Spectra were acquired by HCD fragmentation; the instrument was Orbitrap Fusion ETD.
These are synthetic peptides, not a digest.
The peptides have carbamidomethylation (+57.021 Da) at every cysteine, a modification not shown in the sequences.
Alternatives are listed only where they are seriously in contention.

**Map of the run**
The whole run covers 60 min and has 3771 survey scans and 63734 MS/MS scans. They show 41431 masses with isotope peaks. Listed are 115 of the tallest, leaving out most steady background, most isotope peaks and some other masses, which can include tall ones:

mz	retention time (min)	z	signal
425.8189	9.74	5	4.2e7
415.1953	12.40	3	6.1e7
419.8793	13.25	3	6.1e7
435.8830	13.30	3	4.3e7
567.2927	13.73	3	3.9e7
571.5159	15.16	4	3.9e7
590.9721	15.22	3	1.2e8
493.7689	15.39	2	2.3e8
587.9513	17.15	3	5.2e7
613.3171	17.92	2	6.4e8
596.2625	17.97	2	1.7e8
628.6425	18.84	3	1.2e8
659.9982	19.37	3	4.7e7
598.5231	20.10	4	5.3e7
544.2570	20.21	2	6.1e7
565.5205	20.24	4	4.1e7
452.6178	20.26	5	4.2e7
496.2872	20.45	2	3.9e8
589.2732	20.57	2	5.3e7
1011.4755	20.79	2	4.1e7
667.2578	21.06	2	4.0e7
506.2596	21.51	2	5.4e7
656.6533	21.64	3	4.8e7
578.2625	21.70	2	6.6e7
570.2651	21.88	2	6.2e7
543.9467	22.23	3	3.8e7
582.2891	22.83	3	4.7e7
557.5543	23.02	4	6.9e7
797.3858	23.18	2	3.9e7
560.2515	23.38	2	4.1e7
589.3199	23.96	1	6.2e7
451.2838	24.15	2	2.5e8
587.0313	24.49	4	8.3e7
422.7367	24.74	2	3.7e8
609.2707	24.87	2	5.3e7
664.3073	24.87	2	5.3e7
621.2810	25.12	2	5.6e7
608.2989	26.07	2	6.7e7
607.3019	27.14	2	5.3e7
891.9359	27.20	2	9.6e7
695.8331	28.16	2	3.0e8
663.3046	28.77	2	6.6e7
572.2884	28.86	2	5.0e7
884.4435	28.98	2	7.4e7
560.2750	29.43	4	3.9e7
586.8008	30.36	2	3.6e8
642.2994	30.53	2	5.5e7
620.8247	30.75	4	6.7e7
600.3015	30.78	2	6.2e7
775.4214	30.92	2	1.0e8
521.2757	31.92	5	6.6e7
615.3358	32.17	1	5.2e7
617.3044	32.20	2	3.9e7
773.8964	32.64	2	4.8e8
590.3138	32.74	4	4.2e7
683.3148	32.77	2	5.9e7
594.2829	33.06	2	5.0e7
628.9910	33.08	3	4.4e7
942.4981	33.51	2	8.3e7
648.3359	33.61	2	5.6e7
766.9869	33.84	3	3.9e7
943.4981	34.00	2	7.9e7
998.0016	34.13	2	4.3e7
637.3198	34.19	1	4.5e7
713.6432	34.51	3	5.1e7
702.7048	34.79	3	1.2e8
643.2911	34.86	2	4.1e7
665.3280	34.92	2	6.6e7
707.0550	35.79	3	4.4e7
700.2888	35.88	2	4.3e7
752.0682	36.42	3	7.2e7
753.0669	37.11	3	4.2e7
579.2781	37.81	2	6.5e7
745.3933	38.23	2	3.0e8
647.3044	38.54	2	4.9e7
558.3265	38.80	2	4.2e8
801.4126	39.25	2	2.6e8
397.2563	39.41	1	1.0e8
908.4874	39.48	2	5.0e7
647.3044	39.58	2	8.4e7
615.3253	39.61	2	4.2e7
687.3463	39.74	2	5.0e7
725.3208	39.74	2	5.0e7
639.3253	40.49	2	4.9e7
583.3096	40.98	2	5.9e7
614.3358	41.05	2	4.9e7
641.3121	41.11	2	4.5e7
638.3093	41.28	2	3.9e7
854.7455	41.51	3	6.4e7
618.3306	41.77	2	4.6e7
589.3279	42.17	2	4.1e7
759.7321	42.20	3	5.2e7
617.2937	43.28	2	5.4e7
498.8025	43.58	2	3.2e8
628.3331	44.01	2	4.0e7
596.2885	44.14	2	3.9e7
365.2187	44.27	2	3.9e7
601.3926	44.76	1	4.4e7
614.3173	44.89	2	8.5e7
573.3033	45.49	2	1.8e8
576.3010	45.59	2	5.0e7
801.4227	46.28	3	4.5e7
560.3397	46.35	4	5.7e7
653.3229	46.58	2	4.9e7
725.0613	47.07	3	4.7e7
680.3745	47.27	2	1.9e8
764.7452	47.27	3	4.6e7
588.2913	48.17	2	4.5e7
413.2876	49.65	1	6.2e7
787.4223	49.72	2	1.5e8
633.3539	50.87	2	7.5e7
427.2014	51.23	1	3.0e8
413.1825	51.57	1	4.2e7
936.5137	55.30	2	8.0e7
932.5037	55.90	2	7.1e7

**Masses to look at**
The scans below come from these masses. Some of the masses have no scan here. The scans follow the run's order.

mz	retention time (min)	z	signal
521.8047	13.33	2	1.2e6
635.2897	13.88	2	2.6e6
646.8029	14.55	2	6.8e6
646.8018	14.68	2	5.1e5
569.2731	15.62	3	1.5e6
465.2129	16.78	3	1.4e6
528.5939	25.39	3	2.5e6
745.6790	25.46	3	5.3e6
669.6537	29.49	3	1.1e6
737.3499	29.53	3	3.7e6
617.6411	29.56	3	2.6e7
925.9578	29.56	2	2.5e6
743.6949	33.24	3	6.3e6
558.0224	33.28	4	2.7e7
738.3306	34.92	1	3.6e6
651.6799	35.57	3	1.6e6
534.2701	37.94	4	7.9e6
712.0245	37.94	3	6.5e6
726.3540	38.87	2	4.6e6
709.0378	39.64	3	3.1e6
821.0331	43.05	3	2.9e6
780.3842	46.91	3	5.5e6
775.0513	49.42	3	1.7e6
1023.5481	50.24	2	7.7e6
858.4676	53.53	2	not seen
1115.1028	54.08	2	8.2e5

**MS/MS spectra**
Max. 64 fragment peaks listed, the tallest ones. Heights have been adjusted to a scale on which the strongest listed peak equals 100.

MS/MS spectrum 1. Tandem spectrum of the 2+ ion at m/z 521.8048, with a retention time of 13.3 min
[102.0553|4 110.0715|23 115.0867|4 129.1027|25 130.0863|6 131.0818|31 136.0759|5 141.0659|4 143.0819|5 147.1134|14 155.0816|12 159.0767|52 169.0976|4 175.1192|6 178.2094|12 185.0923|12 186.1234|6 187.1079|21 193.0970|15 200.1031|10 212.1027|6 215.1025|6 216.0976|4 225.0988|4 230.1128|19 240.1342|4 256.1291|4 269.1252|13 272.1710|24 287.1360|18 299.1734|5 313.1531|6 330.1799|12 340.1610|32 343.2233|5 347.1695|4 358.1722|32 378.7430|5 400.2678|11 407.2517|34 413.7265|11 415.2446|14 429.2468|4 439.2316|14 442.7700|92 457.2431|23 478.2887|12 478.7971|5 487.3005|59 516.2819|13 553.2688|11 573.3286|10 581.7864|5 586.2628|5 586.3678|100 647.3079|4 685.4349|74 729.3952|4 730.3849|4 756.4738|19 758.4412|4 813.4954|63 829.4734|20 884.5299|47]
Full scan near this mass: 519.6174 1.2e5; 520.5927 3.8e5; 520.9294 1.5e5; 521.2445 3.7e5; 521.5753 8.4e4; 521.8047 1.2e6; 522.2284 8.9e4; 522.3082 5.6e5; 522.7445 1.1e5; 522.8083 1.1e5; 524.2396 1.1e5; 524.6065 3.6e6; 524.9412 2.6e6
Match: SAAGAVVSKPR [very high, 99%]
Labelled peaks:
115.09,int. AA-CO
131.08,a2+
141.07,b2-H2O+
143.08,int. AA
159.08,b2+
169.10,int. VS-H2O
175.12,y1+
187.11,int. VS
200.10,int. AAG
212.10,b3-H2O+
230.11,b3+
269.13,b4-H2O+
272.17,y2+
287.14,b4+
299.17,int. AGAV
330.18,a5+
340.16,b5-H2O+
343.22,y6++
358.17,b5+
378.74,y7++
400.27,y3+
407.25,y8++
429.25,a6+
439.23,b6-H2O+
442.77,y9++
457.24,b6+
478.29,y10++
478.80,y10++ isotope
487.30,y4+
586.37,y5+
685.43,y6+
756.47,y7+
813.50,y8+
884.53,y9+

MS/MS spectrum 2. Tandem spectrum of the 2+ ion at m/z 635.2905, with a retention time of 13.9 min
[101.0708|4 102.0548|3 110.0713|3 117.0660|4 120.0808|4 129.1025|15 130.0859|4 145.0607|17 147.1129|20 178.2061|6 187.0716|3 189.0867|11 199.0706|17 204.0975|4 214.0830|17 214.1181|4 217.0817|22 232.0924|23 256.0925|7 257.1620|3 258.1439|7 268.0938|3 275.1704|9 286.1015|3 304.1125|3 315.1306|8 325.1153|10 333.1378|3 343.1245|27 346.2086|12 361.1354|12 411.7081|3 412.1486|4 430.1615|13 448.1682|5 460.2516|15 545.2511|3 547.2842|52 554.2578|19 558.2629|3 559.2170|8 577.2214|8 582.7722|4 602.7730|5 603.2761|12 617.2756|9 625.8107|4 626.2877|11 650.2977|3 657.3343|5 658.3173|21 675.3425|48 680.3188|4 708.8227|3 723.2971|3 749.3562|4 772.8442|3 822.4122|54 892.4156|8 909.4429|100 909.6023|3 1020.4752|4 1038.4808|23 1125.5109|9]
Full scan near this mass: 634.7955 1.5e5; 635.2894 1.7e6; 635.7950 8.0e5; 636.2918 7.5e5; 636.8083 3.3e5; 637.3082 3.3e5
Match: SGSESFQSNAQK [very high, 99%]
Labelled peaks:
101.07,Q immonium
102.05,E immonium
117.07,a2+
120.08,F immonium
129.10,y1-H2O+
130.09,y1-NH3+
145.06,b2+
147.11,y1+
189.09,int. SE-CO
199.07,int. SE-H2O
204.10,a3+
214.08,b3-H2O+
217.08,int. SE
232.09,b3+
257.16,y2-H2O+
258.14,y2-NH3+
275.17,y2+
286.10,int. SES-H2O
304.11,int. SES
333.14,a4+
343.12,b4-H2O+
346.21,y3+
361.14,b4+
411.71,y7++
430.16,b5-H2O+
448.17,b5+
460.25,y4+
547.28,y5+
554.26,y10-H2O++
577.22,b6-H2O+
582.77,y11-H2O++
626.29,precursor-H2O++
657.33,y6-H2O+
658.32,y6-NH3+
675.34,y6+
723.30,b7+
822.41,y7+
892.42,y8-NH3+
909.44,y8+
1020.48,y9-H2O+
1038.48,y9+
1125.51,y10+

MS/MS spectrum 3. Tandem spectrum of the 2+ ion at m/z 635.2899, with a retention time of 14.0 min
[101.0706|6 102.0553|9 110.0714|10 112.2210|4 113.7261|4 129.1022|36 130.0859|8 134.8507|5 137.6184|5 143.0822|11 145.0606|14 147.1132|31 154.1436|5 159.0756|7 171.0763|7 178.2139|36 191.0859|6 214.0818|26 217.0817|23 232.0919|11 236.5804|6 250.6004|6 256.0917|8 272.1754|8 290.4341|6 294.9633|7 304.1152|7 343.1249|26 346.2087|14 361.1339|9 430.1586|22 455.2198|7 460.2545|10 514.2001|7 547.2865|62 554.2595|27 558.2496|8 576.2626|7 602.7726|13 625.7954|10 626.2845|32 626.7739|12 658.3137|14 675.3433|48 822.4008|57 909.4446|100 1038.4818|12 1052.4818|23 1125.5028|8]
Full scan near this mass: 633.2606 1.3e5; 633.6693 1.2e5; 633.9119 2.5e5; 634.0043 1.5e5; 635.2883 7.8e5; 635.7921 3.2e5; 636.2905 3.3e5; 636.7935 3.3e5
The same precursor as scan 2 and at about the same time. Recurring here: that scan's y3+, y4+, y5+, y6+, y7+, y8+, y9+ and y10+.
Match: SGSESFQSNAQK [very high, 99%]
Labelled peaks:
101.07,Q immonium
102.06,E immonium
129.10,y1-H2O+
130.09,y1-NH3+
145.06,b2+
147.11,y1+
214.08,b3-H2O+
217.08,int. SE
232.09,b3+
304.12,int. SES
343.12,b4-H2O+
346.21,y3+
361.13,b4+
430.16,b5-H2O+
455.22,y8++
460.25,y4+
547.29,y5+
554.26,y10-H2O++
626.28,precursor-H2O++
626.77,precursor-NH3++
658.31,y6-NH3+
675.34,y6+
822.40,y7+
909.44,y8+
1038.48,y9+
1125.50,y10+

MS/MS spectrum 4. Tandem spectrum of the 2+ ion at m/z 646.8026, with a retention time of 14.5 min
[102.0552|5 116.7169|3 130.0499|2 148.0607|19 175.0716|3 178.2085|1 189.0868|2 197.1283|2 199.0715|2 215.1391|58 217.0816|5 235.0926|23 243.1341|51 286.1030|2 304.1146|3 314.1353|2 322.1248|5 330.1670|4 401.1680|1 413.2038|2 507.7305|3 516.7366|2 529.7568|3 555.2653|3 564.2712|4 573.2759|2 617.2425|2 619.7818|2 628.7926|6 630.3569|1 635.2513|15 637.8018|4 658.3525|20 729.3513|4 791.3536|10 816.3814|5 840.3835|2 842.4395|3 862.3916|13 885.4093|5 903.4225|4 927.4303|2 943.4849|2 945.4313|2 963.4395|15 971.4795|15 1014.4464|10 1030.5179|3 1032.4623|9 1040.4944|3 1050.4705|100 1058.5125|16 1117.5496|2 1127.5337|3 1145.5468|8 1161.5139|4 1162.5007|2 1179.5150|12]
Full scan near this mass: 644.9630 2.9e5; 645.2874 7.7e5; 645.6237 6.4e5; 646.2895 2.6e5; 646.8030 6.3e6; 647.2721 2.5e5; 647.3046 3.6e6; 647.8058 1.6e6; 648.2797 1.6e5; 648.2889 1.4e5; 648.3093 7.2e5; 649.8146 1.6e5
Match: LESTARPSESSE [very high, 99%]
Labelled peaks:
102.06,E immonium
130.05,y1-H2O+
148.06,y1+
175.07,int. SS
189.09,int. ST
215.14,a2+
217.08,y2-H2O+
235.09,y2+
243.13,b2+
304.11,y3-H2O+
314.14,int. PSE
322.12,y3+
330.17,b3+
401.17,int. PSES
413.20,b4-H2O+
516.74,y10-H2O++
529.76,b10++
564.27,b11-H2O++
573.28,b11++
617.24,y6-H2O+
630.36,a6+
635.25,y6+
637.80,precursor-H2O++
658.35,b6+
791.35,y7+
842.44,b8+
862.39,y8+
943.48,a9+
945.43,y9-H2O+
963.44,y9+
971.48,b9+
1030.52,a10+
1032.46,y10-H2O+
1040.49,b10-H2O+
1050.47,y10+
1058.51,b10+
1117.55,a11+
1127.53,b11-H2O+
1145.55,b11+
1179.52,y11+

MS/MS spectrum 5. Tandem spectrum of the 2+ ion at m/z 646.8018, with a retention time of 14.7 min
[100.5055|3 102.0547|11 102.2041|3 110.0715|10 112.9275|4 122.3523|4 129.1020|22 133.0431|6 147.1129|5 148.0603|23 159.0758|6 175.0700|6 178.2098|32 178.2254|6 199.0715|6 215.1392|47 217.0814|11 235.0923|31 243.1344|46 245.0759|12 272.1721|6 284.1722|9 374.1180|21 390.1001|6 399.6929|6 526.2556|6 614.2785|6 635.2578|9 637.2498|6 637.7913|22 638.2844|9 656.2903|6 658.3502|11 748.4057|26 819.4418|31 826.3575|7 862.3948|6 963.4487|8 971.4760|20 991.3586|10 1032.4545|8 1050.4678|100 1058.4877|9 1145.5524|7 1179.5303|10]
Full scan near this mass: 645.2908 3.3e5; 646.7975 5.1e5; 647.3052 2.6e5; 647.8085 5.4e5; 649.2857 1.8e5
The same precursor as scan 4 and at about the same time. Recurring here: that scan's b11+, y1+, y2+, y6+, y8+, y9+, y10+ and y11+.
Match: LESTARPSESSE [very high, 99%]
Labelled peaks:
102.05,E immonium
148.06,y1+
175.07,int. SS
215.14,a2+
217.08,y2-H2O+
235.09,y2+
243.13,b2+
635.26,y6+
637.79,precursor-H2O++
638.28,precursor-NH3++
658.35,b6+
862.39,y8+
963.45,y9+
971.48,b9+
1032.45,y10-H2O+
1050.47,y10+
1058.49,b10+
1145.55,b11+
1179.53,y11+

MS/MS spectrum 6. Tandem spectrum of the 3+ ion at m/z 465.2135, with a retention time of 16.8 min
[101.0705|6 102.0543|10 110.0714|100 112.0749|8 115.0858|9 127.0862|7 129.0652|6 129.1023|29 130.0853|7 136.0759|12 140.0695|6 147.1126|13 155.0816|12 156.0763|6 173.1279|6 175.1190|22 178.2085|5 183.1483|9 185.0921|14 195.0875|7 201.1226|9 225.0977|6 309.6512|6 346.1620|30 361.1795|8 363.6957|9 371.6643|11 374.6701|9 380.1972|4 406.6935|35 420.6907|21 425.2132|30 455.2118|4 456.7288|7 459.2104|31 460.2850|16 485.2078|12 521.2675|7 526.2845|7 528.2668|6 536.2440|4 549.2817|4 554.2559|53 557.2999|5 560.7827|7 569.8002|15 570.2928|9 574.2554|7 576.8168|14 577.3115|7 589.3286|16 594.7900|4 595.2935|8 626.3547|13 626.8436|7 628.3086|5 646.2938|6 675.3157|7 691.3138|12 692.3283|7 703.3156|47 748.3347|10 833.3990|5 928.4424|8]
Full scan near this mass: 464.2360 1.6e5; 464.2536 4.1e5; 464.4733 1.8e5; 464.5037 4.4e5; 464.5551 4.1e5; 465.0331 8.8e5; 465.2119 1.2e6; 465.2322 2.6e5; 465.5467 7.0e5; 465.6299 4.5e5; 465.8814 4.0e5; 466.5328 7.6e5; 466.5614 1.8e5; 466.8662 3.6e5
Match: SRESWGHESYR [very high, 99%]
Labelled peaks:
102.05,E immonium
110.07,H immonium
136.08,Y immonium
175.12,y1+
195.09,int. GH
346.16,y5++
374.67,y6++
420.69,b7++
425.21,y3+
459.21,precursor-H2O+++
485.21,b8++
536.24,y4-H2O+
554.26,y4+
646.29,b5+
675.32,a6+
691.31,y5+
692.33,y5+ isotope
703.32,b6+
748.33,y6+

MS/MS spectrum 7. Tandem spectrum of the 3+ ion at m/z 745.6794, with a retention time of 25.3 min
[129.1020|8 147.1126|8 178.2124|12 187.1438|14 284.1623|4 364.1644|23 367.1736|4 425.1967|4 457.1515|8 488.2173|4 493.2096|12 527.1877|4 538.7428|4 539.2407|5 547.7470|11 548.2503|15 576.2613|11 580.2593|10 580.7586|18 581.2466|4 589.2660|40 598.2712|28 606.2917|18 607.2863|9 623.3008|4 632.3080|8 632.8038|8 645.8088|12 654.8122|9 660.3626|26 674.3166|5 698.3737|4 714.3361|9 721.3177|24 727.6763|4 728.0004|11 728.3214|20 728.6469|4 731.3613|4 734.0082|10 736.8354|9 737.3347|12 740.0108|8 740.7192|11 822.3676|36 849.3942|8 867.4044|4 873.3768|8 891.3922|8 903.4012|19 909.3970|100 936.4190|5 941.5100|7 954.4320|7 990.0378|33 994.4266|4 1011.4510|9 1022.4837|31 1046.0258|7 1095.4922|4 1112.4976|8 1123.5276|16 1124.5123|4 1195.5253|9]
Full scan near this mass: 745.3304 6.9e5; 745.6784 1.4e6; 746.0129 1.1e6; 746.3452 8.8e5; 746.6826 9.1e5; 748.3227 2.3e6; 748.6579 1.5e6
Match: QTHPTNSTSGTTLSTDLECGK [very high, 99%]
Labelled peaks:
129.10,y1-H2O+
147.11,y1+
364.16,y3+
367.17,b3+
425.20,b8-H2O++
493.21,y4+
547.75,b11-H2O++
548.25,b5-NH3+
589.27,y5-NH3+
598.27,b12-H2O++
606.29,y5+
607.29,b12++
632.31,y12-H2O++
632.80,y12-H2O++ isotope
654.81,b13-H2O++
721.32,y6+
740.01,precursor-NH3+++
822.37,y7+
849.39,b8-H2O+
867.40,b8+
891.39,y8-H2O+
909.40,y8+
954.43,b9+
994.43,b10-NH3+
1011.45,b10+
1022.48,y9+
1112.50,b11+
1123.53,y10+
1124.51,y10+ isotope
1195.53,b12-H2O+

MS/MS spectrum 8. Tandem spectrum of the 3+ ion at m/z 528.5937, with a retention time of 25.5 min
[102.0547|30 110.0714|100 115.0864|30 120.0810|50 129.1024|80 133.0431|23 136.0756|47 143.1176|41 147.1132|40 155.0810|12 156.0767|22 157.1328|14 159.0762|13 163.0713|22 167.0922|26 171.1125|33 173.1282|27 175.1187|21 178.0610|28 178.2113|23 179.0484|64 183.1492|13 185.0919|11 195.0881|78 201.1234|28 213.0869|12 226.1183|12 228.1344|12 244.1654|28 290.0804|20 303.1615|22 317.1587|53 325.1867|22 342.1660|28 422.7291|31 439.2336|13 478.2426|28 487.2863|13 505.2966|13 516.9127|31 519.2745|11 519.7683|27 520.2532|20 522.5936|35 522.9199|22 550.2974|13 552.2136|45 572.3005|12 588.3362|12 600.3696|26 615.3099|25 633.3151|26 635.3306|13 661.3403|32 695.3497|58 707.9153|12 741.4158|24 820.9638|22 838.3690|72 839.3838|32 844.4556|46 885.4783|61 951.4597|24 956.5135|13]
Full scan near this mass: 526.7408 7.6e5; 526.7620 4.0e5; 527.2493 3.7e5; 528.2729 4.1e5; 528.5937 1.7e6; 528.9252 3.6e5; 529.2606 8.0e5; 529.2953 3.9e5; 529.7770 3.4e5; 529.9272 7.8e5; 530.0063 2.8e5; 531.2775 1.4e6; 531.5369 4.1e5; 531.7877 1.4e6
Match: GHSITHLGTKPFEC [high, 90%]
Labelled peaks:
102.05,E immonium
110.07,H immonium
120.08,F immonium
133.04,C(cam) immonium
167.09,a2+
179.05,y1+
195.09,b2+
290.08,y2-H2O+
317.16,b6++
439.23,int. HSIT
478.24,b5-H2O+
522.59,precursor-H2O+++
522.92,precursor-NH3+++
552.21,y4+
633.32,b6+
695.35,y12++
838.37,y7+
839.38,y7+ isotope
951.46,y8+

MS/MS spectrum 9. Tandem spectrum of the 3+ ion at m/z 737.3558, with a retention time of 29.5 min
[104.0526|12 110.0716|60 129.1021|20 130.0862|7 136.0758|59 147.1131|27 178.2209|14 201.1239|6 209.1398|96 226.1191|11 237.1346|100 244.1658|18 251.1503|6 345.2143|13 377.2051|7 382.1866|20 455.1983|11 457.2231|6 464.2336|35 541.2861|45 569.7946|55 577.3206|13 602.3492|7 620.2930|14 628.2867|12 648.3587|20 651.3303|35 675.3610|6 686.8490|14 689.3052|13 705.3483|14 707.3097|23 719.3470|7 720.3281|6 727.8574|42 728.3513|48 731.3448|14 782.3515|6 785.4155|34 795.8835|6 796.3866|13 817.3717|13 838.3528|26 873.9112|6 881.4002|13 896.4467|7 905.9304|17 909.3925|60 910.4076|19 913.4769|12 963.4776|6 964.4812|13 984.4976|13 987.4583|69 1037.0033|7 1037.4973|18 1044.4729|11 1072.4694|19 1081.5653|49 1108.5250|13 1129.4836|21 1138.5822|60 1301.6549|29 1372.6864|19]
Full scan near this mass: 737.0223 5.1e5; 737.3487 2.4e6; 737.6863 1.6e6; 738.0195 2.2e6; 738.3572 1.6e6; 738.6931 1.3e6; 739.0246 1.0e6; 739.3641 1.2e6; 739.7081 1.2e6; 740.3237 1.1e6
Match: HVYGYSMAYGPAQHAISTEK [high, 90%]
Labelled peaks:
104.05,M immonium
110.07,H immonium
129.10,y1-H2O+
130.09,y1-NH3+
136.08,Y immonium
147.11,y1+
201.12,int. IS
209.14,a2+
226.12,int. GPA
237.13,b2+
377.21,y3+
382.19,b3-H2O+
455.20,b8++
457.22,b4+
464.23,y4+
541.29,y10++
569.79,y11++
577.32,y5+
620.29,b5+
648.36,y6+
651.33,y12++
686.85,y13++
689.31,b6-H2O+
707.31,b6+
731.34,precursor-H2O+++
785.42,y7+
795.88,y15++
817.37,b15++
838.35,b7+
873.91,b16++
881.40,a8+
896.45,y8-NH3+
905.93,y17++
909.39,b8+
910.41,b8+ isotope
913.48,y8+
984.50,y9+
987.46,y18++
1037.00,y19++
1044.47,a9+
1072.47,b9+
1081.57,y10+
1129.48,b10+
1138.58,y11+
1301.65,y12+
1372.69,y13+

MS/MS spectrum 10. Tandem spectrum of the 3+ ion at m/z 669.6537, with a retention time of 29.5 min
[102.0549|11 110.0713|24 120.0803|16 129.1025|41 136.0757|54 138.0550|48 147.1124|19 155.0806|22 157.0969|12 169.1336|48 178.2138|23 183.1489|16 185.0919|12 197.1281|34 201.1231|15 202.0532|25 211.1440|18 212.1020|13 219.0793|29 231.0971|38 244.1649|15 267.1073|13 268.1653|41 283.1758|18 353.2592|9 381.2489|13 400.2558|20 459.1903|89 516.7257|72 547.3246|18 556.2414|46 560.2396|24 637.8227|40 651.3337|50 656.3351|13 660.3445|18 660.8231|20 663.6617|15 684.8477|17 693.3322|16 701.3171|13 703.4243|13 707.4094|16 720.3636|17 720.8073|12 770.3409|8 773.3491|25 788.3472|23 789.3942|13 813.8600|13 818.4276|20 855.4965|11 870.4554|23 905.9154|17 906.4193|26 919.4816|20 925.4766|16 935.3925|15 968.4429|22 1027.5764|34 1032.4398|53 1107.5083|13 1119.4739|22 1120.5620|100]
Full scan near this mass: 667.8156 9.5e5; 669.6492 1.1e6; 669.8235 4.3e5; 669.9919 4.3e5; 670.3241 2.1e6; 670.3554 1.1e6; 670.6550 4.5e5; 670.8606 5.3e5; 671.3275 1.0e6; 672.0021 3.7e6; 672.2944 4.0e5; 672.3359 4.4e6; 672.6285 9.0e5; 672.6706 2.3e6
Match: PVAISVASYSPM[Oxidation]SSQDHSK [very high, 99%]
Labelled peaks:
110.07,H immonium
129.10,y1-H2O+
136.08,Y immonium
147.11,y1+
169.13,a2+
197.13,b2+
268.17,b3+
353.26,a4+
381.25,b4+
459.19,y8-H2O++
516.73,y9++
560.24,y10++
701.32,y6+
707.41,b8-H2O+
720.81,y13++
770.34,y14++
788.35,y7+
813.86,y15++
905.92,y17++
906.42,y17++ isotope
935.39,y8+
968.44,y9-CH4SO+
1032.44,y9+
1119.47,y10+

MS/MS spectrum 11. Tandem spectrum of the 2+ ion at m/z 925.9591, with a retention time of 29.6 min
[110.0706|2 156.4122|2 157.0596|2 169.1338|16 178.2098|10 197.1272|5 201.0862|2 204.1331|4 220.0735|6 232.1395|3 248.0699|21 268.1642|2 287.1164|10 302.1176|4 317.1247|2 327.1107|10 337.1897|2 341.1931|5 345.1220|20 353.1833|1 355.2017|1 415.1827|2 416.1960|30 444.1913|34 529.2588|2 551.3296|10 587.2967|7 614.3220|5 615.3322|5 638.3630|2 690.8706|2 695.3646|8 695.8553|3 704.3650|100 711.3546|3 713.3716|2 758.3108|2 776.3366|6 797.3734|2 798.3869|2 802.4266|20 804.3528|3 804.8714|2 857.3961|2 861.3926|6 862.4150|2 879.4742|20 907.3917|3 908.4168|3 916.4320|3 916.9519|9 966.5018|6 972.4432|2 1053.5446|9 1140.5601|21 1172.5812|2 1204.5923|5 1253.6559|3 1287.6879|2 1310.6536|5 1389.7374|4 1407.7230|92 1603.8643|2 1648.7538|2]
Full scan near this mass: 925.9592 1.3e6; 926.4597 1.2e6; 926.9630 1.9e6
Match: CSPVPGLSSSPSGSPLHGK [very high, 99%]
Labelled peaks:
110.07,H immonium
169.13,int. PV-CO
197.13,int. PV
204.13,y2+
220.07,a2+
248.07,b2+
268.16,int. PGL
317.12,a3+
327.11,b3-H2O+
341.19,y3+
345.12,b3+
355.20,int. PGLS
416.20,a4+
444.19,b4+
529.26,int. PGLSSS
551.33,y5+
638.36,y6+
695.86,y15-NH3++
704.37,y15++
711.35,b7+
798.39,b8+
802.43,y17++
879.47,y9+
916.95,precursor-H2O++
966.50,y10+
972.44,b10+
1053.54,y11+
1140.56,y12+
1253.66,y13+
1310.65,y14+
1407.72,y15+
1603.86,y17+

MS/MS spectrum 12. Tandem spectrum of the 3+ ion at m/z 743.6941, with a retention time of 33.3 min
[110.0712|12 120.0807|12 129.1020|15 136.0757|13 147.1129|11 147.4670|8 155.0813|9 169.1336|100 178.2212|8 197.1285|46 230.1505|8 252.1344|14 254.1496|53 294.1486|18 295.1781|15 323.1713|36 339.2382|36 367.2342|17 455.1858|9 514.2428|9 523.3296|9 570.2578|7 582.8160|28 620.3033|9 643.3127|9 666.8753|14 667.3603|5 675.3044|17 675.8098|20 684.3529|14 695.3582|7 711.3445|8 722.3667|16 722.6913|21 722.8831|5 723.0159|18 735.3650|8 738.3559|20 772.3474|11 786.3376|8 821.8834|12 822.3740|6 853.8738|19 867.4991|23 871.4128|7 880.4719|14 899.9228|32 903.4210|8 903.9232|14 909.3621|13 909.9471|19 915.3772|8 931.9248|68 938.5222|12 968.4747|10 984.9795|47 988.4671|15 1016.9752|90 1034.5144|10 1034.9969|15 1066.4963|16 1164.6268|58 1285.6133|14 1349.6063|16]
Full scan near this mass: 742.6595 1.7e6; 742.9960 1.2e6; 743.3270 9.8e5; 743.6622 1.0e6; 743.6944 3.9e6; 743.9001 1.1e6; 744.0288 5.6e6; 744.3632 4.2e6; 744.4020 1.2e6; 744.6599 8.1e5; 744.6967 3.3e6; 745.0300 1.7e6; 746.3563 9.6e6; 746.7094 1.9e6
Match: PVGIGVYGHPSHLESEFEM[Oxidation]K [very high, 99%]
Labelled peaks:
110.07,H immonium
120.08,F immonium
129.10,y1-H2O+
136.08,Y immonium
147.11,y1+
169.13,a2+
197.13,b2+
230.15,y2-CH4SO+
254.15,b3+
294.15,y2+
339.24,a4+
367.23,b4+
523.33,b6+
570.26,y4+
643.31,y11-CH4SO++
675.30,y11++
675.81,y11++ isotope
711.34,y19+++
722.37,b14++
772.35,y13++
786.34,y6+
821.88,y14-CH4SO++
822.37,y14-CH4SO++ isotope
853.87,y14++
871.41,y15-CH4SO++
880.47,b9+
899.92,y16-CH4SO++
903.42,y15++
903.92,y15++ isotope
915.38,y7+
931.92,y16++
968.47,b18++
984.98,y18-CH4SO++
988.47,y17++
1016.98,y18++
1034.51,y19-CH4SO++
1066.50,y19++
1285.61,y11-CH4SO+
1349.61,y11+

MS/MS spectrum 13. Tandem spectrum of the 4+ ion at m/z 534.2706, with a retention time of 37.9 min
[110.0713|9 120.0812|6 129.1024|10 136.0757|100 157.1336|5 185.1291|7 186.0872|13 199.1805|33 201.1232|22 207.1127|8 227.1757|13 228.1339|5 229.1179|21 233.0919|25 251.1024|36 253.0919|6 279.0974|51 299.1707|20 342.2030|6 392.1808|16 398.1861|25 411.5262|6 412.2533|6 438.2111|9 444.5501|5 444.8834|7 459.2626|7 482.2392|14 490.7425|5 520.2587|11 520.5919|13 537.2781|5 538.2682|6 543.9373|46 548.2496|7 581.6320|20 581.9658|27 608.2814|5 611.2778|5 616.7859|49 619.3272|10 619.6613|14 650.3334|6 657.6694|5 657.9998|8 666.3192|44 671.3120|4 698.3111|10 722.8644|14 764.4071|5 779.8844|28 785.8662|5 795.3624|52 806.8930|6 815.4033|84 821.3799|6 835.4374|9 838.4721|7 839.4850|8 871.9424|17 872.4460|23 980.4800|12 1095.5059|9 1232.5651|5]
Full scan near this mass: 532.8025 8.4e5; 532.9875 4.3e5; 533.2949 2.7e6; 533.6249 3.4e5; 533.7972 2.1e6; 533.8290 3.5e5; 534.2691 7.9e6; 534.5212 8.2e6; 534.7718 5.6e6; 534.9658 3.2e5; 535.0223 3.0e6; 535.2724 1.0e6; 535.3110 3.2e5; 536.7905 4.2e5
Match: YDLIANIVHDGKPSEGSYR [very high, 99%]
Labelled peaks:
110.07,H immonium
136.08,Y immonium
157.13,int. IA-CO
185.13,int. IA
186.09,int. AN
199.18,int. LI-CO
201.12,int. DL-CO
227.18,int. LI
228.13,int. NI
229.12,int. DL
251.10,a2+
253.09,int. HD
279.10,b2+
299.17,int. IAN
342.20,int. DLI
392.18,b3+
398.19,y7++
411.53,y11+++
412.25,int. LIAN
438.21,int. HDGK
444.55,y12+++
444.88,y12+++ isotope
482.24,y4+
490.74,y9++
520.26,y14+++
520.59,y14+++ isotope
543.94,y15+++
581.63,y16+++
581.97,y16+++ isotope
611.28,y5+
616.79,y11++
619.33,y17+++
619.66,y17+++ isotope
657.67,y18+++
658.00,y18+++ isotope
666.32,y12++
698.31,y6+
722.86,y13++
779.88,y14++
795.36,y7+
806.89,y15-NH3++
815.40,y15++
871.94,y16++
872.45,y16++ isotope
980.48,y9+
1095.51,y10+
1232.57,y11+

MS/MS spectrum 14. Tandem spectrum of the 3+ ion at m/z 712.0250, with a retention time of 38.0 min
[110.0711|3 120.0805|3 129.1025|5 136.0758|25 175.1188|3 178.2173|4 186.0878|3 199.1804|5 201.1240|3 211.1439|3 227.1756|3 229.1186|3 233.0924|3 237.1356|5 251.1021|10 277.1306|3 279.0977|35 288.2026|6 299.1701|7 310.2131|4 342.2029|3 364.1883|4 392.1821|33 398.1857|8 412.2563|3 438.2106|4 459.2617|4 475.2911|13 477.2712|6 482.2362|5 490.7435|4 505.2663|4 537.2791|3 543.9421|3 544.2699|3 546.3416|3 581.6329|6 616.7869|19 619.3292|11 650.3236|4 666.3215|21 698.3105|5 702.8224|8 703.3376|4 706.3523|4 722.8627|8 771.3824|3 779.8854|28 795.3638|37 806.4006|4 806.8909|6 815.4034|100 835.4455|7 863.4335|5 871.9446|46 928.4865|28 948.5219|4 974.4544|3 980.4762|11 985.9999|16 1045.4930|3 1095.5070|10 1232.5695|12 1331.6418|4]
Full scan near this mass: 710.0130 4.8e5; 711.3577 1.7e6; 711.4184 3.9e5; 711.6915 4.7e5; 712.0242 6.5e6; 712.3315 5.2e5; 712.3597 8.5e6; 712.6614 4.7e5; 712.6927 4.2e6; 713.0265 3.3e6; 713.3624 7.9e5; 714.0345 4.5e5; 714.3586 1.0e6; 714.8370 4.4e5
Same neutral mass as scan 13, in a different charge state and at about the same time. Shared peaks include scan 13's y11++, y12++, y13++, y14++, y15++, y16++, y16+++ and y17+++.
Match: YDLIANIVHDGKPSEGSYR [very high, 99%]
Labelled peaks:
110.07,H immonium
136.08,Y immonium
175.12,y1+
186.09,int. AN
199.18,int. LI-CO
201.12,int. DL-CO
227.18,int. LI
229.12,int. DL
237.14,int. VH
251.10,a2+
279.10,b2+
299.17,int. IAN
342.20,int. DLI
364.19,a3+
392.18,b3+
398.19,y7++
412.26,int. LIAN
438.21,int. HDGK
477.27,a4+
482.24,y4+
490.74,y9++
505.27,b4+
581.63,y16+++
616.79,y11++
619.33,y17+++
666.32,y12++
698.31,y6+
706.35,precursor-NH3+++
722.86,y13++
779.89,y14++
795.36,y7+
806.40,y15-H2O++
806.89,y15-NH3++
815.40,y15++
863.43,y16-NH3++
871.94,y16++
928.49,y17++
980.48,y9+
986.00,y18++
1095.51,y10+
1232.57,y11+
1331.64,y12+

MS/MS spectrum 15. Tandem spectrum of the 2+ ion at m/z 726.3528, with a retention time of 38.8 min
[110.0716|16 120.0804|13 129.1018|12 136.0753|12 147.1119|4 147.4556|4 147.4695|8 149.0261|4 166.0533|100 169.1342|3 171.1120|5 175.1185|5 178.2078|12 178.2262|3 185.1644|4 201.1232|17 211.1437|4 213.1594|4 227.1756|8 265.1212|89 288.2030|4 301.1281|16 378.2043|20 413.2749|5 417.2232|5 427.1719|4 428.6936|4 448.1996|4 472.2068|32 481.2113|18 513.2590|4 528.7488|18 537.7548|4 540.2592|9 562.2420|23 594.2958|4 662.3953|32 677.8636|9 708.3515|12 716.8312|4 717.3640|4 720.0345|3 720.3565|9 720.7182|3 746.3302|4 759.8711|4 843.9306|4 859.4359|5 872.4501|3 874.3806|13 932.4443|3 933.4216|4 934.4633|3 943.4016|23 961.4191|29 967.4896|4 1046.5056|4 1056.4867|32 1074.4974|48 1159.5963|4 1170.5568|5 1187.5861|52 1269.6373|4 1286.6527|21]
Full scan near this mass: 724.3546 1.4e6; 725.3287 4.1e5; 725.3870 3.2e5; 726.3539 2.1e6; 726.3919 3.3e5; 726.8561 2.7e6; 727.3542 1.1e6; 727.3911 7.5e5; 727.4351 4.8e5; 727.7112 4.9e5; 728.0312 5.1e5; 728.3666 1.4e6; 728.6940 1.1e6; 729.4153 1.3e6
Match: YHFNPSQSILVM[Oxidation] [very high, 99%]
Labelled peaks:
110.07,H immonium
120.08,F immonium
136.08,Y immonium
166.05,y1+
185.16,int. LV-CO
201.12,y2-CH4SO+
213.16,int. LV
227.18,int. IL
265.12,y2+
301.13,b2+
378.20,y3+
413.27,int. SILV
428.69,b7-H2O++
448.20,b3+
472.21,b8-H2O++
481.21,b8++
513.26,int. PSQSI
528.75,b9-H2O++
537.75,b9++
562.24,b4+
594.30,b10++
746.33,b6+
872.45,y8-H2O+
874.38,b7+
933.42,a8+
943.40,b8-H2O+
961.42,b8+
1046.51,a9+
1056.49,b9-H2O+
1074.50,b9+
1159.60,a10+
1170.56,b10-NH3+
1187.59,b10+
1269.64,b11-NH3+
1286.65,b11+

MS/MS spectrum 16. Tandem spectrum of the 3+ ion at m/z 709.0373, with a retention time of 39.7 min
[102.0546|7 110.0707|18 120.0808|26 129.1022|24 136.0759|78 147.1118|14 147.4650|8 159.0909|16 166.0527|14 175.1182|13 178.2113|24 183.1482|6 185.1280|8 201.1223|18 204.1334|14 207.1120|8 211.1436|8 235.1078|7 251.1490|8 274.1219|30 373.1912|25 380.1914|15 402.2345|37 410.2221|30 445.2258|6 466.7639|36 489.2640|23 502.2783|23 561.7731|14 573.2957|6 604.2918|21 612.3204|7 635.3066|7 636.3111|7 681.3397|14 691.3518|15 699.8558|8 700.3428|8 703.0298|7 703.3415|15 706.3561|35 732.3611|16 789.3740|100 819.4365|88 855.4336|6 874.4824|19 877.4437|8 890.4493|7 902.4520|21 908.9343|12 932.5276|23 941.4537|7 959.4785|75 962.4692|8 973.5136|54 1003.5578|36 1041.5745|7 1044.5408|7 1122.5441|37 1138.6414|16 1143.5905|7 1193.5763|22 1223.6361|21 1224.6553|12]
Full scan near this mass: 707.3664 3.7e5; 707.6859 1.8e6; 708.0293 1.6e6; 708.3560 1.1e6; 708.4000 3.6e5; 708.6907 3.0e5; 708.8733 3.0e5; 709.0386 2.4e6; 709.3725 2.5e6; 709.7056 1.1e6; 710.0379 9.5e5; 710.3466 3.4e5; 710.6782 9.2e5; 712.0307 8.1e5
Match: IHEPSAALLAYGIGQDSPTGK [very high, 99%]
Labelled peaks:
102.05,E immonium
110.07,H immonium
129.10,y1-H2O+
136.08,Y immonium
147.11,y1+
185.13,int. AL
204.13,y2+
207.11,int. AY-CO
235.11,int. AY
251.15,b2+
380.19,b3+
402.23,y4+
410.22,b8++
466.76,b9++
489.26,y5+
502.28,b10++
561.77,y11++
604.29,y6+
612.32,b12++
635.31,b6+
703.03,precursor-H2O+++
706.36,b7+
732.36,y7+
789.37,y8+
819.44,b8+
902.45,y9+
932.53,b9+
941.45,y10-H2O+
959.48,y10+
1003.56,b10+
1122.54,y11+
1193.58,y12+
1223.64,b12+
1224.66,b12+ isotope

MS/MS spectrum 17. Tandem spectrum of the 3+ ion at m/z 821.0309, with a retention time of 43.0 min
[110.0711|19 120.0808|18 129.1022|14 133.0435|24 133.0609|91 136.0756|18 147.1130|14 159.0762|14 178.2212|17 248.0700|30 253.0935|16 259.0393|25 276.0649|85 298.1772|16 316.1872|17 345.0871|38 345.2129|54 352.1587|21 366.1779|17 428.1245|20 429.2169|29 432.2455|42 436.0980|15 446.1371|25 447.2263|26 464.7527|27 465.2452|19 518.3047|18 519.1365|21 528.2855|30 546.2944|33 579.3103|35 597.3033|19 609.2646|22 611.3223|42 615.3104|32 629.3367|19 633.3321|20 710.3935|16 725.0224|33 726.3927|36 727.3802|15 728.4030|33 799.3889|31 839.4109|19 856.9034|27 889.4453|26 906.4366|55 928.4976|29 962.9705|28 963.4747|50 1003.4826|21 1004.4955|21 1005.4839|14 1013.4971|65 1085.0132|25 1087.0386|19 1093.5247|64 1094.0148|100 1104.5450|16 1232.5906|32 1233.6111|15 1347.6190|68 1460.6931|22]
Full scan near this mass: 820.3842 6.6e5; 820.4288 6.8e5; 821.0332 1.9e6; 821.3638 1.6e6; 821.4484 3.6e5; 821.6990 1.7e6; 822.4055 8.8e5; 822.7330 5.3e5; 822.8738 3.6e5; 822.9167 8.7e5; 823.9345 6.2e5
Match: DCCTIVDHIN[Deamidated]GATNYFFSPTK [very high, 98%]
Labelled peaks:
110.07,H immonium
120.08,F immonium
129.10,y1-H2O+
133.04,C(cam) immonium
136.08,Y immonium
147.11,y1+
248.07,a2+
253.09,int. DH
276.06,b2+
345.21,y3+
352.16,int. VDH
366.18,int. DHI
432.25,y4+
436.10,b3+
465.25,int. IVDH
519.14,b4-H2O+
579.31,y5+
726.39,y6+
799.39,y14++
856.90,y15++
889.45,y7+
906.44,y16++
962.97,y17++
963.47,y17++ isotope
1003.48,y8+
1004.50,y18-H2O++
1013.50,y18++
1085.01,y19-NH3++
1093.52,y19++
1094.01,y19++ isotope
1104.55,y9+
1232.59,y11+
1233.61,y11+ isotope
1347.62,y12+
1460.69,y13+

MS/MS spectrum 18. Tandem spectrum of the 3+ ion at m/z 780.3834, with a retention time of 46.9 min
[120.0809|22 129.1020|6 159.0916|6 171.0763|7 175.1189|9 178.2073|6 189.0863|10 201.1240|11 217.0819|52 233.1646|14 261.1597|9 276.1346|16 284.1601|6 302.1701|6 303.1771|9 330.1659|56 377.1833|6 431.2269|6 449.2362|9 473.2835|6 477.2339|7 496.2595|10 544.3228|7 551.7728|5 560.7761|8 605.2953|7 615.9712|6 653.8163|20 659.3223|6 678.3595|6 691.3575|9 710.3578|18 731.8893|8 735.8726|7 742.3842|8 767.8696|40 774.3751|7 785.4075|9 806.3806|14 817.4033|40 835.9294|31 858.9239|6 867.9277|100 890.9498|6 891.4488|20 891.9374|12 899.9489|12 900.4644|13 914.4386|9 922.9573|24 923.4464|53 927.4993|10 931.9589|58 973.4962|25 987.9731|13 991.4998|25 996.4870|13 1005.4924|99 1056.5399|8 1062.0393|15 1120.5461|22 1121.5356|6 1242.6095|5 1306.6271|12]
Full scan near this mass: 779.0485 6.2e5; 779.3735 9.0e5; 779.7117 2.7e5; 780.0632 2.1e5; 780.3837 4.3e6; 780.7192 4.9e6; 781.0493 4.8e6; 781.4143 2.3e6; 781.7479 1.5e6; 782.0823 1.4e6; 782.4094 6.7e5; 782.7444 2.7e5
Match: TDIFQTVDLWEGKDM[Oxidation]AAVQR [very high, 99%]
Labelled peaks:
120.08,F immonium
159.09,W immonium
175.12,y1+
189.09,a2+
201.12,int. TV
217.08,b2+
233.16,int. IF-CO
261.16,int. IF
276.13,int. FQ
302.17,a3+
303.18,y2+
330.17,b3+
377.18,int. FQT
449.24,a4+
473.28,y4+
477.23,b4+
496.26,y9++
544.32,y5+
551.77,y10-H2O++
560.78,y10++
605.30,b5+
653.82,y11++
678.36,y12-CH4SO++
691.36,y6+
710.36,y12++
735.87,y13-CH4SO++
742.38,y7-CH4SO+
767.87,y13++
774.38,precursor-H2O+++
785.41,y14-CH4SO++
806.38,y7+
817.40,y14++
835.93,y15-CH4SO++
858.92,y15-H2O++
867.93,y15++
899.95,y16-CH4SO++
900.46,y16-CH4SO++ isotope
922.96,y16-H2O++
923.45,y16-NH3++
927.50,y9-CH4SO+
931.96,y16++
973.50,y9-H2O+
991.50,y9+
996.49,y17-H2O++
1005.49,y17++
1056.54,y10-CH4SO+
1062.04,y18++
1120.55,y10+
1121.54,y10+ isotope
1242.61,y11-CH4SO+
1306.63,y11+

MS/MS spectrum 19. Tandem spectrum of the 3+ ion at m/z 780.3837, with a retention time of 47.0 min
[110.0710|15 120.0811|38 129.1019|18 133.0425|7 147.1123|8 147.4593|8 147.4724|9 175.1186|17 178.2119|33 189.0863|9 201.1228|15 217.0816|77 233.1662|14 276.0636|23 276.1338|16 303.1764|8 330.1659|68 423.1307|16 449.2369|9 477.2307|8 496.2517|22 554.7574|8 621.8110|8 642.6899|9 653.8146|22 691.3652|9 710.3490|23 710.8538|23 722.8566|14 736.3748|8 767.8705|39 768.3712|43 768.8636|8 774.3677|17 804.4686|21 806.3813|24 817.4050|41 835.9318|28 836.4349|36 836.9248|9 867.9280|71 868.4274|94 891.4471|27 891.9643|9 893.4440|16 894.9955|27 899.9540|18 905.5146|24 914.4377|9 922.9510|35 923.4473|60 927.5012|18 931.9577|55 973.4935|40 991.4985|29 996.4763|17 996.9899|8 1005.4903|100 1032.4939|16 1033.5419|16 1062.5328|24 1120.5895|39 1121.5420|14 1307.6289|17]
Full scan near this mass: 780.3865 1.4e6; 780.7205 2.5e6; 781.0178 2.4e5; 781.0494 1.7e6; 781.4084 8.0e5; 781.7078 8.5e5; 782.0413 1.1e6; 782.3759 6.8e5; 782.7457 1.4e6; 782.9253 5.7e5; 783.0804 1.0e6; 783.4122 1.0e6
The same precursor as scan 18 and at about the same time. Recurring here: that scan's y9++, y11++, y12++, y13++, y14++, y15++, y16++ and y17++.
Match: TDIFQTVDLWEGKDM[Oxidation]AAVQR [very high, 99%]
Labelled peaks:
120.08,F immonium
175.12,y1+
189.09,a2+
201.12,int. TV
217.08,b2+
276.13,int. FQ
303.18,y2+
330.17,b3+
449.24,a4+
477.23,b4+
496.25,y9++
621.81,y11-CH4SO++
653.81,y11++
710.35,y12++
710.85,y12++ isotope
767.87,y13++
768.37,y13++ isotope
768.86,y13++ 2nd isotope
806.38,y7+
817.41,y14++
835.93,y15-CH4SO++
836.43,y15-CH4SO++ isotope
836.92,y15-CH4SO++ 2nd isotope
867.93,y15++
868.43,y15++ isotope
899.95,y16-CH4SO++
922.95,y16-H2O++
923.45,y16-NH3++
927.50,y9-CH4SO+
931.96,y16++
973.49,y9-H2O+
991.50,y9+
996.48,y17-H2O++
996.99,y17-H2O++ isotope
1005.49,y17++

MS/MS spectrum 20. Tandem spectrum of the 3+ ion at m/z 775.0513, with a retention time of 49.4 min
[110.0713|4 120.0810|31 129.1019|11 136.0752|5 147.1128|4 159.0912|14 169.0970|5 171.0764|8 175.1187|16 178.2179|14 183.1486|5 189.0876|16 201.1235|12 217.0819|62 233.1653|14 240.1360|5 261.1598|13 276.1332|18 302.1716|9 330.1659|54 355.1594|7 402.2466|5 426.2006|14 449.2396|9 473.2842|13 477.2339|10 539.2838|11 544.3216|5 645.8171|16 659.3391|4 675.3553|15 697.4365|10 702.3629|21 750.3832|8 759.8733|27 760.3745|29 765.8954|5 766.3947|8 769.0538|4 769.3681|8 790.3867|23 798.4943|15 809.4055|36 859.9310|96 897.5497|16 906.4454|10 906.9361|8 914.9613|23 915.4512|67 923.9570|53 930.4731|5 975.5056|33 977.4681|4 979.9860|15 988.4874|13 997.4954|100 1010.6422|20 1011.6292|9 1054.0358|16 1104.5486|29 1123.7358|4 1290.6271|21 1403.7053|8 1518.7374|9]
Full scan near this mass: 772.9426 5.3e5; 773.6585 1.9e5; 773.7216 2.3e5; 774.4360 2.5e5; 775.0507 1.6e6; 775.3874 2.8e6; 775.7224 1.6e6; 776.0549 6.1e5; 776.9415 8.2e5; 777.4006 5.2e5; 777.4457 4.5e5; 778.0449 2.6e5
Compared with scan 18, the neutral mass is about 16.00 Da lighter. Shared peaks include that scan's b2+, b3+, b4+, y1+, y4+ and y5+. Moved by the same mass: scan 18's y6+ to 675.36, y7+ to 790.39, y9+ to 975.51, y10+ to 1104.55, y11+ to 1290.63.
Match: TDIFQTVDLWEGKDMAAVQR [very high, 99%]
Labelled peaks:
120.08,F immonium
159.09,W immonium
175.12,y1+
189.09,a2+
201.12,int. TV
217.08,b2+
233.17,int. IF-CO
261.16,int. IF
276.13,int. FQ
302.17,a3+
330.17,b3+
402.25,y3+
449.24,a4+
473.28,y4+
477.23,b4+
544.32,y5+
645.82,y11++
675.36,y6+
702.36,y12++
759.87,y13++
760.37,y13++ isotope
769.05,precursor-H2O+++
790.39,y7+
809.41,y14++
859.93,y15++
914.96,y16-H2O++
915.45,y16-NH3++
923.96,y16++
975.51,y9+
988.49,y17-H2O++
997.50,y17++
1054.04,y18++
1104.55,y10+
1290.63,y11+
1403.71,y12+
1518.74,y13+

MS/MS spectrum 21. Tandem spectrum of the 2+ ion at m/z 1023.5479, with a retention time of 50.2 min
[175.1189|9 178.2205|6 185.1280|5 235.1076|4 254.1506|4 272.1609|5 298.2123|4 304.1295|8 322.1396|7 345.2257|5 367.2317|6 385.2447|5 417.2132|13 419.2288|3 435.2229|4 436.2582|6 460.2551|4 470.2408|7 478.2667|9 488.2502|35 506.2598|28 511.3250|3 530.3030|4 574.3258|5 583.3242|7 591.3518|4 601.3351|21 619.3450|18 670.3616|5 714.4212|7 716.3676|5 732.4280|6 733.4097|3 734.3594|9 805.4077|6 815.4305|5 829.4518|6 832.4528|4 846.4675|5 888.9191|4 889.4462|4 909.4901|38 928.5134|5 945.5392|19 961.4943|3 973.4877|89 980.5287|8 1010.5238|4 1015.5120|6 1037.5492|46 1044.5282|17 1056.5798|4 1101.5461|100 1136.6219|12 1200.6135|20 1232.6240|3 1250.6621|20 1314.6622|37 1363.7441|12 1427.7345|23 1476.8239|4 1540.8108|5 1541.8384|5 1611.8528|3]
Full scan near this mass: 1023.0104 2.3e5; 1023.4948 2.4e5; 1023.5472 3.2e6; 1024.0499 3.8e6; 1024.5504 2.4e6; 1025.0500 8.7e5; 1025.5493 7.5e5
Match: unassigned

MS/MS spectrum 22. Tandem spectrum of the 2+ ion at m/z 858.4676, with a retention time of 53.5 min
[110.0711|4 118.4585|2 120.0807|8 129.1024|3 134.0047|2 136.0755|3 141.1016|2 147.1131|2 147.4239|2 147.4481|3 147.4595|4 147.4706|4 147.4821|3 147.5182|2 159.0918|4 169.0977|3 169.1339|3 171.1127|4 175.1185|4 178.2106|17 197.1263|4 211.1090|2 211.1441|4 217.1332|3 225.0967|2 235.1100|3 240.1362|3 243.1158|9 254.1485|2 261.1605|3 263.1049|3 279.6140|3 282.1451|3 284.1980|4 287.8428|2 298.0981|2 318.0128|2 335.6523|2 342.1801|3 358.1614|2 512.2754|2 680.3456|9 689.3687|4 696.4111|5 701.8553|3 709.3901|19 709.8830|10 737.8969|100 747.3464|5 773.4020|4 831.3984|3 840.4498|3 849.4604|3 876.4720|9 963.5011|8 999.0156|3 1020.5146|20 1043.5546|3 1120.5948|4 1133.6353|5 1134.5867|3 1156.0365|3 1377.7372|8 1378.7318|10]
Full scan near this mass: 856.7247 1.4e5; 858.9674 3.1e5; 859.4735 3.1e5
Match: VAAPPFLGSPVPFGGFR [very high, 99%]
Labelled peaks:
120.08,F immonium
141.10,int. AP-CO
169.10,int. AP
169.13,int. PV-CO
171.11,b2+
175.12,y1+
197.13,int. PV
240.14,int. AAP
261.16,int. FL
342.18,int. PPF
680.35,y6+
689.37,y13++
696.41,b7+
737.90,y14++
773.40,y15++
840.45,b9+
849.46,precursor-H2O++
876.47,y8+
963.50,y9+
1020.51,y10+
1133.64,b12+
1377.74,y13+
1378.73,y13+ isotope

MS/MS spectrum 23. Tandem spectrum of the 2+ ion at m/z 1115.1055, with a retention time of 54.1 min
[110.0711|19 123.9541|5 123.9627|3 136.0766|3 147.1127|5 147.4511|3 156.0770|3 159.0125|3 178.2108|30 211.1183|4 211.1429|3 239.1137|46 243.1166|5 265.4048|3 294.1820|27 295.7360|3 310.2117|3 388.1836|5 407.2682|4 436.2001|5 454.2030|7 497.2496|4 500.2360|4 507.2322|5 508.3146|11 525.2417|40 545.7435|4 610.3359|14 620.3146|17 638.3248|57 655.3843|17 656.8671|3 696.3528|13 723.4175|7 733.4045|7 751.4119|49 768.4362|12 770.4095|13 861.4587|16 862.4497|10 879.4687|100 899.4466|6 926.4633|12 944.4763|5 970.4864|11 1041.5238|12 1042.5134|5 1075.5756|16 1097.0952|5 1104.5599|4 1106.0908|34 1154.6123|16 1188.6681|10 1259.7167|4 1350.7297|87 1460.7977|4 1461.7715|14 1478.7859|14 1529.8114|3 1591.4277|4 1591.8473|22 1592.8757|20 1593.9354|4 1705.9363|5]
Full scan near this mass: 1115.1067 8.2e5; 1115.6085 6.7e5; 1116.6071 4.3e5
Match: HTSQAILQPVLAAEDFTIFK [very high, 99%]
Labelled peaks:
110.07,H immonium
147.11,y1+
211.12,a2+
239.11,b2+
294.18,y2+
310.21,int. PVL
388.18,int. TSQA
407.27,y3+
436.20,b4-H2O+
454.20,b4+
497.25,a5+
507.23,b5-H2O+
508.31,y4+
525.24,b5+
610.34,a6+
620.31,b6-H2O+
638.32,b6+
655.38,y5+
656.87,b13-H2O++
723.42,a7+
733.40,b7-H2O+
751.41,b7+
770.41,y6+
861.46,b16++
862.45,b8-NH3+
879.47,b8+
899.45,y7+
970.49,y8+
1041.52,y9+
1042.51,y9+ isotope
1075.58,b10+
1106.09,precursor-H2O++
1154.61,y10+
1188.67,b11+
1259.72,b12+
1350.73,y12+
1460.80,y13-H2O+
1461.77,y13-NH3+
1478.79,y13+
1591.85,y14+
1592.88,y14+ isotope

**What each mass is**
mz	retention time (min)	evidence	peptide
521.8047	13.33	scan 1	SAAGAVVSKPR
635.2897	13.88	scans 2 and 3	SGSESFQSNAQK
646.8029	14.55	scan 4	LESTARPSESSE
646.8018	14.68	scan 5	LESTARPSESSE
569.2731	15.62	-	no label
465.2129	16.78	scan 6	SRESWGHESYR
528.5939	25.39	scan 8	GHSITHLGTKPFEC
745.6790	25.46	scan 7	QTHPTNSTSGTTLSTDLECGK
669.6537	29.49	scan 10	PVAISVASYSPM[Oxidation]SSQDHSK
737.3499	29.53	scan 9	HVYGYSMAYGPAQHAISTEK
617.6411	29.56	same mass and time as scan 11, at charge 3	CSPVPGLSSSPSGSPLHGK
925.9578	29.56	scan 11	CSPVPGLSSSPSGSPLHGK
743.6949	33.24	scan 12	PVGIGVYGHPSHLESEFEM[Oxidation]K
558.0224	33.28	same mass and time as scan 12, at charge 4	PVGIGVYGHPSHLESEFEM[Oxidation]K
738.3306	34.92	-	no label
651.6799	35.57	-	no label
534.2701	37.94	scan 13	YDLIANIVHDGKPSEGSYR
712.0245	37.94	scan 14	YDLIANIVHDGKPSEGSYR
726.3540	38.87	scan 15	YHFNPSQSILVM[Oxidation]
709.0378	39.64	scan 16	IHEPSAALLAYGIGQDSPTGK
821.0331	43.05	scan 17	DCCTIVDHIN[Deamidated]GATNYFFSPTK
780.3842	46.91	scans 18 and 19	TDIFQTVDLWEGKDM[Oxidation]AAVQR
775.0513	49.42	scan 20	TDIFQTVDLWEGKDMAAVQR
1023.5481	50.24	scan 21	no label
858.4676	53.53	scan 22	VAAPPFLGSPVPFGGFR
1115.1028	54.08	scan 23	HTSQAILQPVLAAEDFTIFK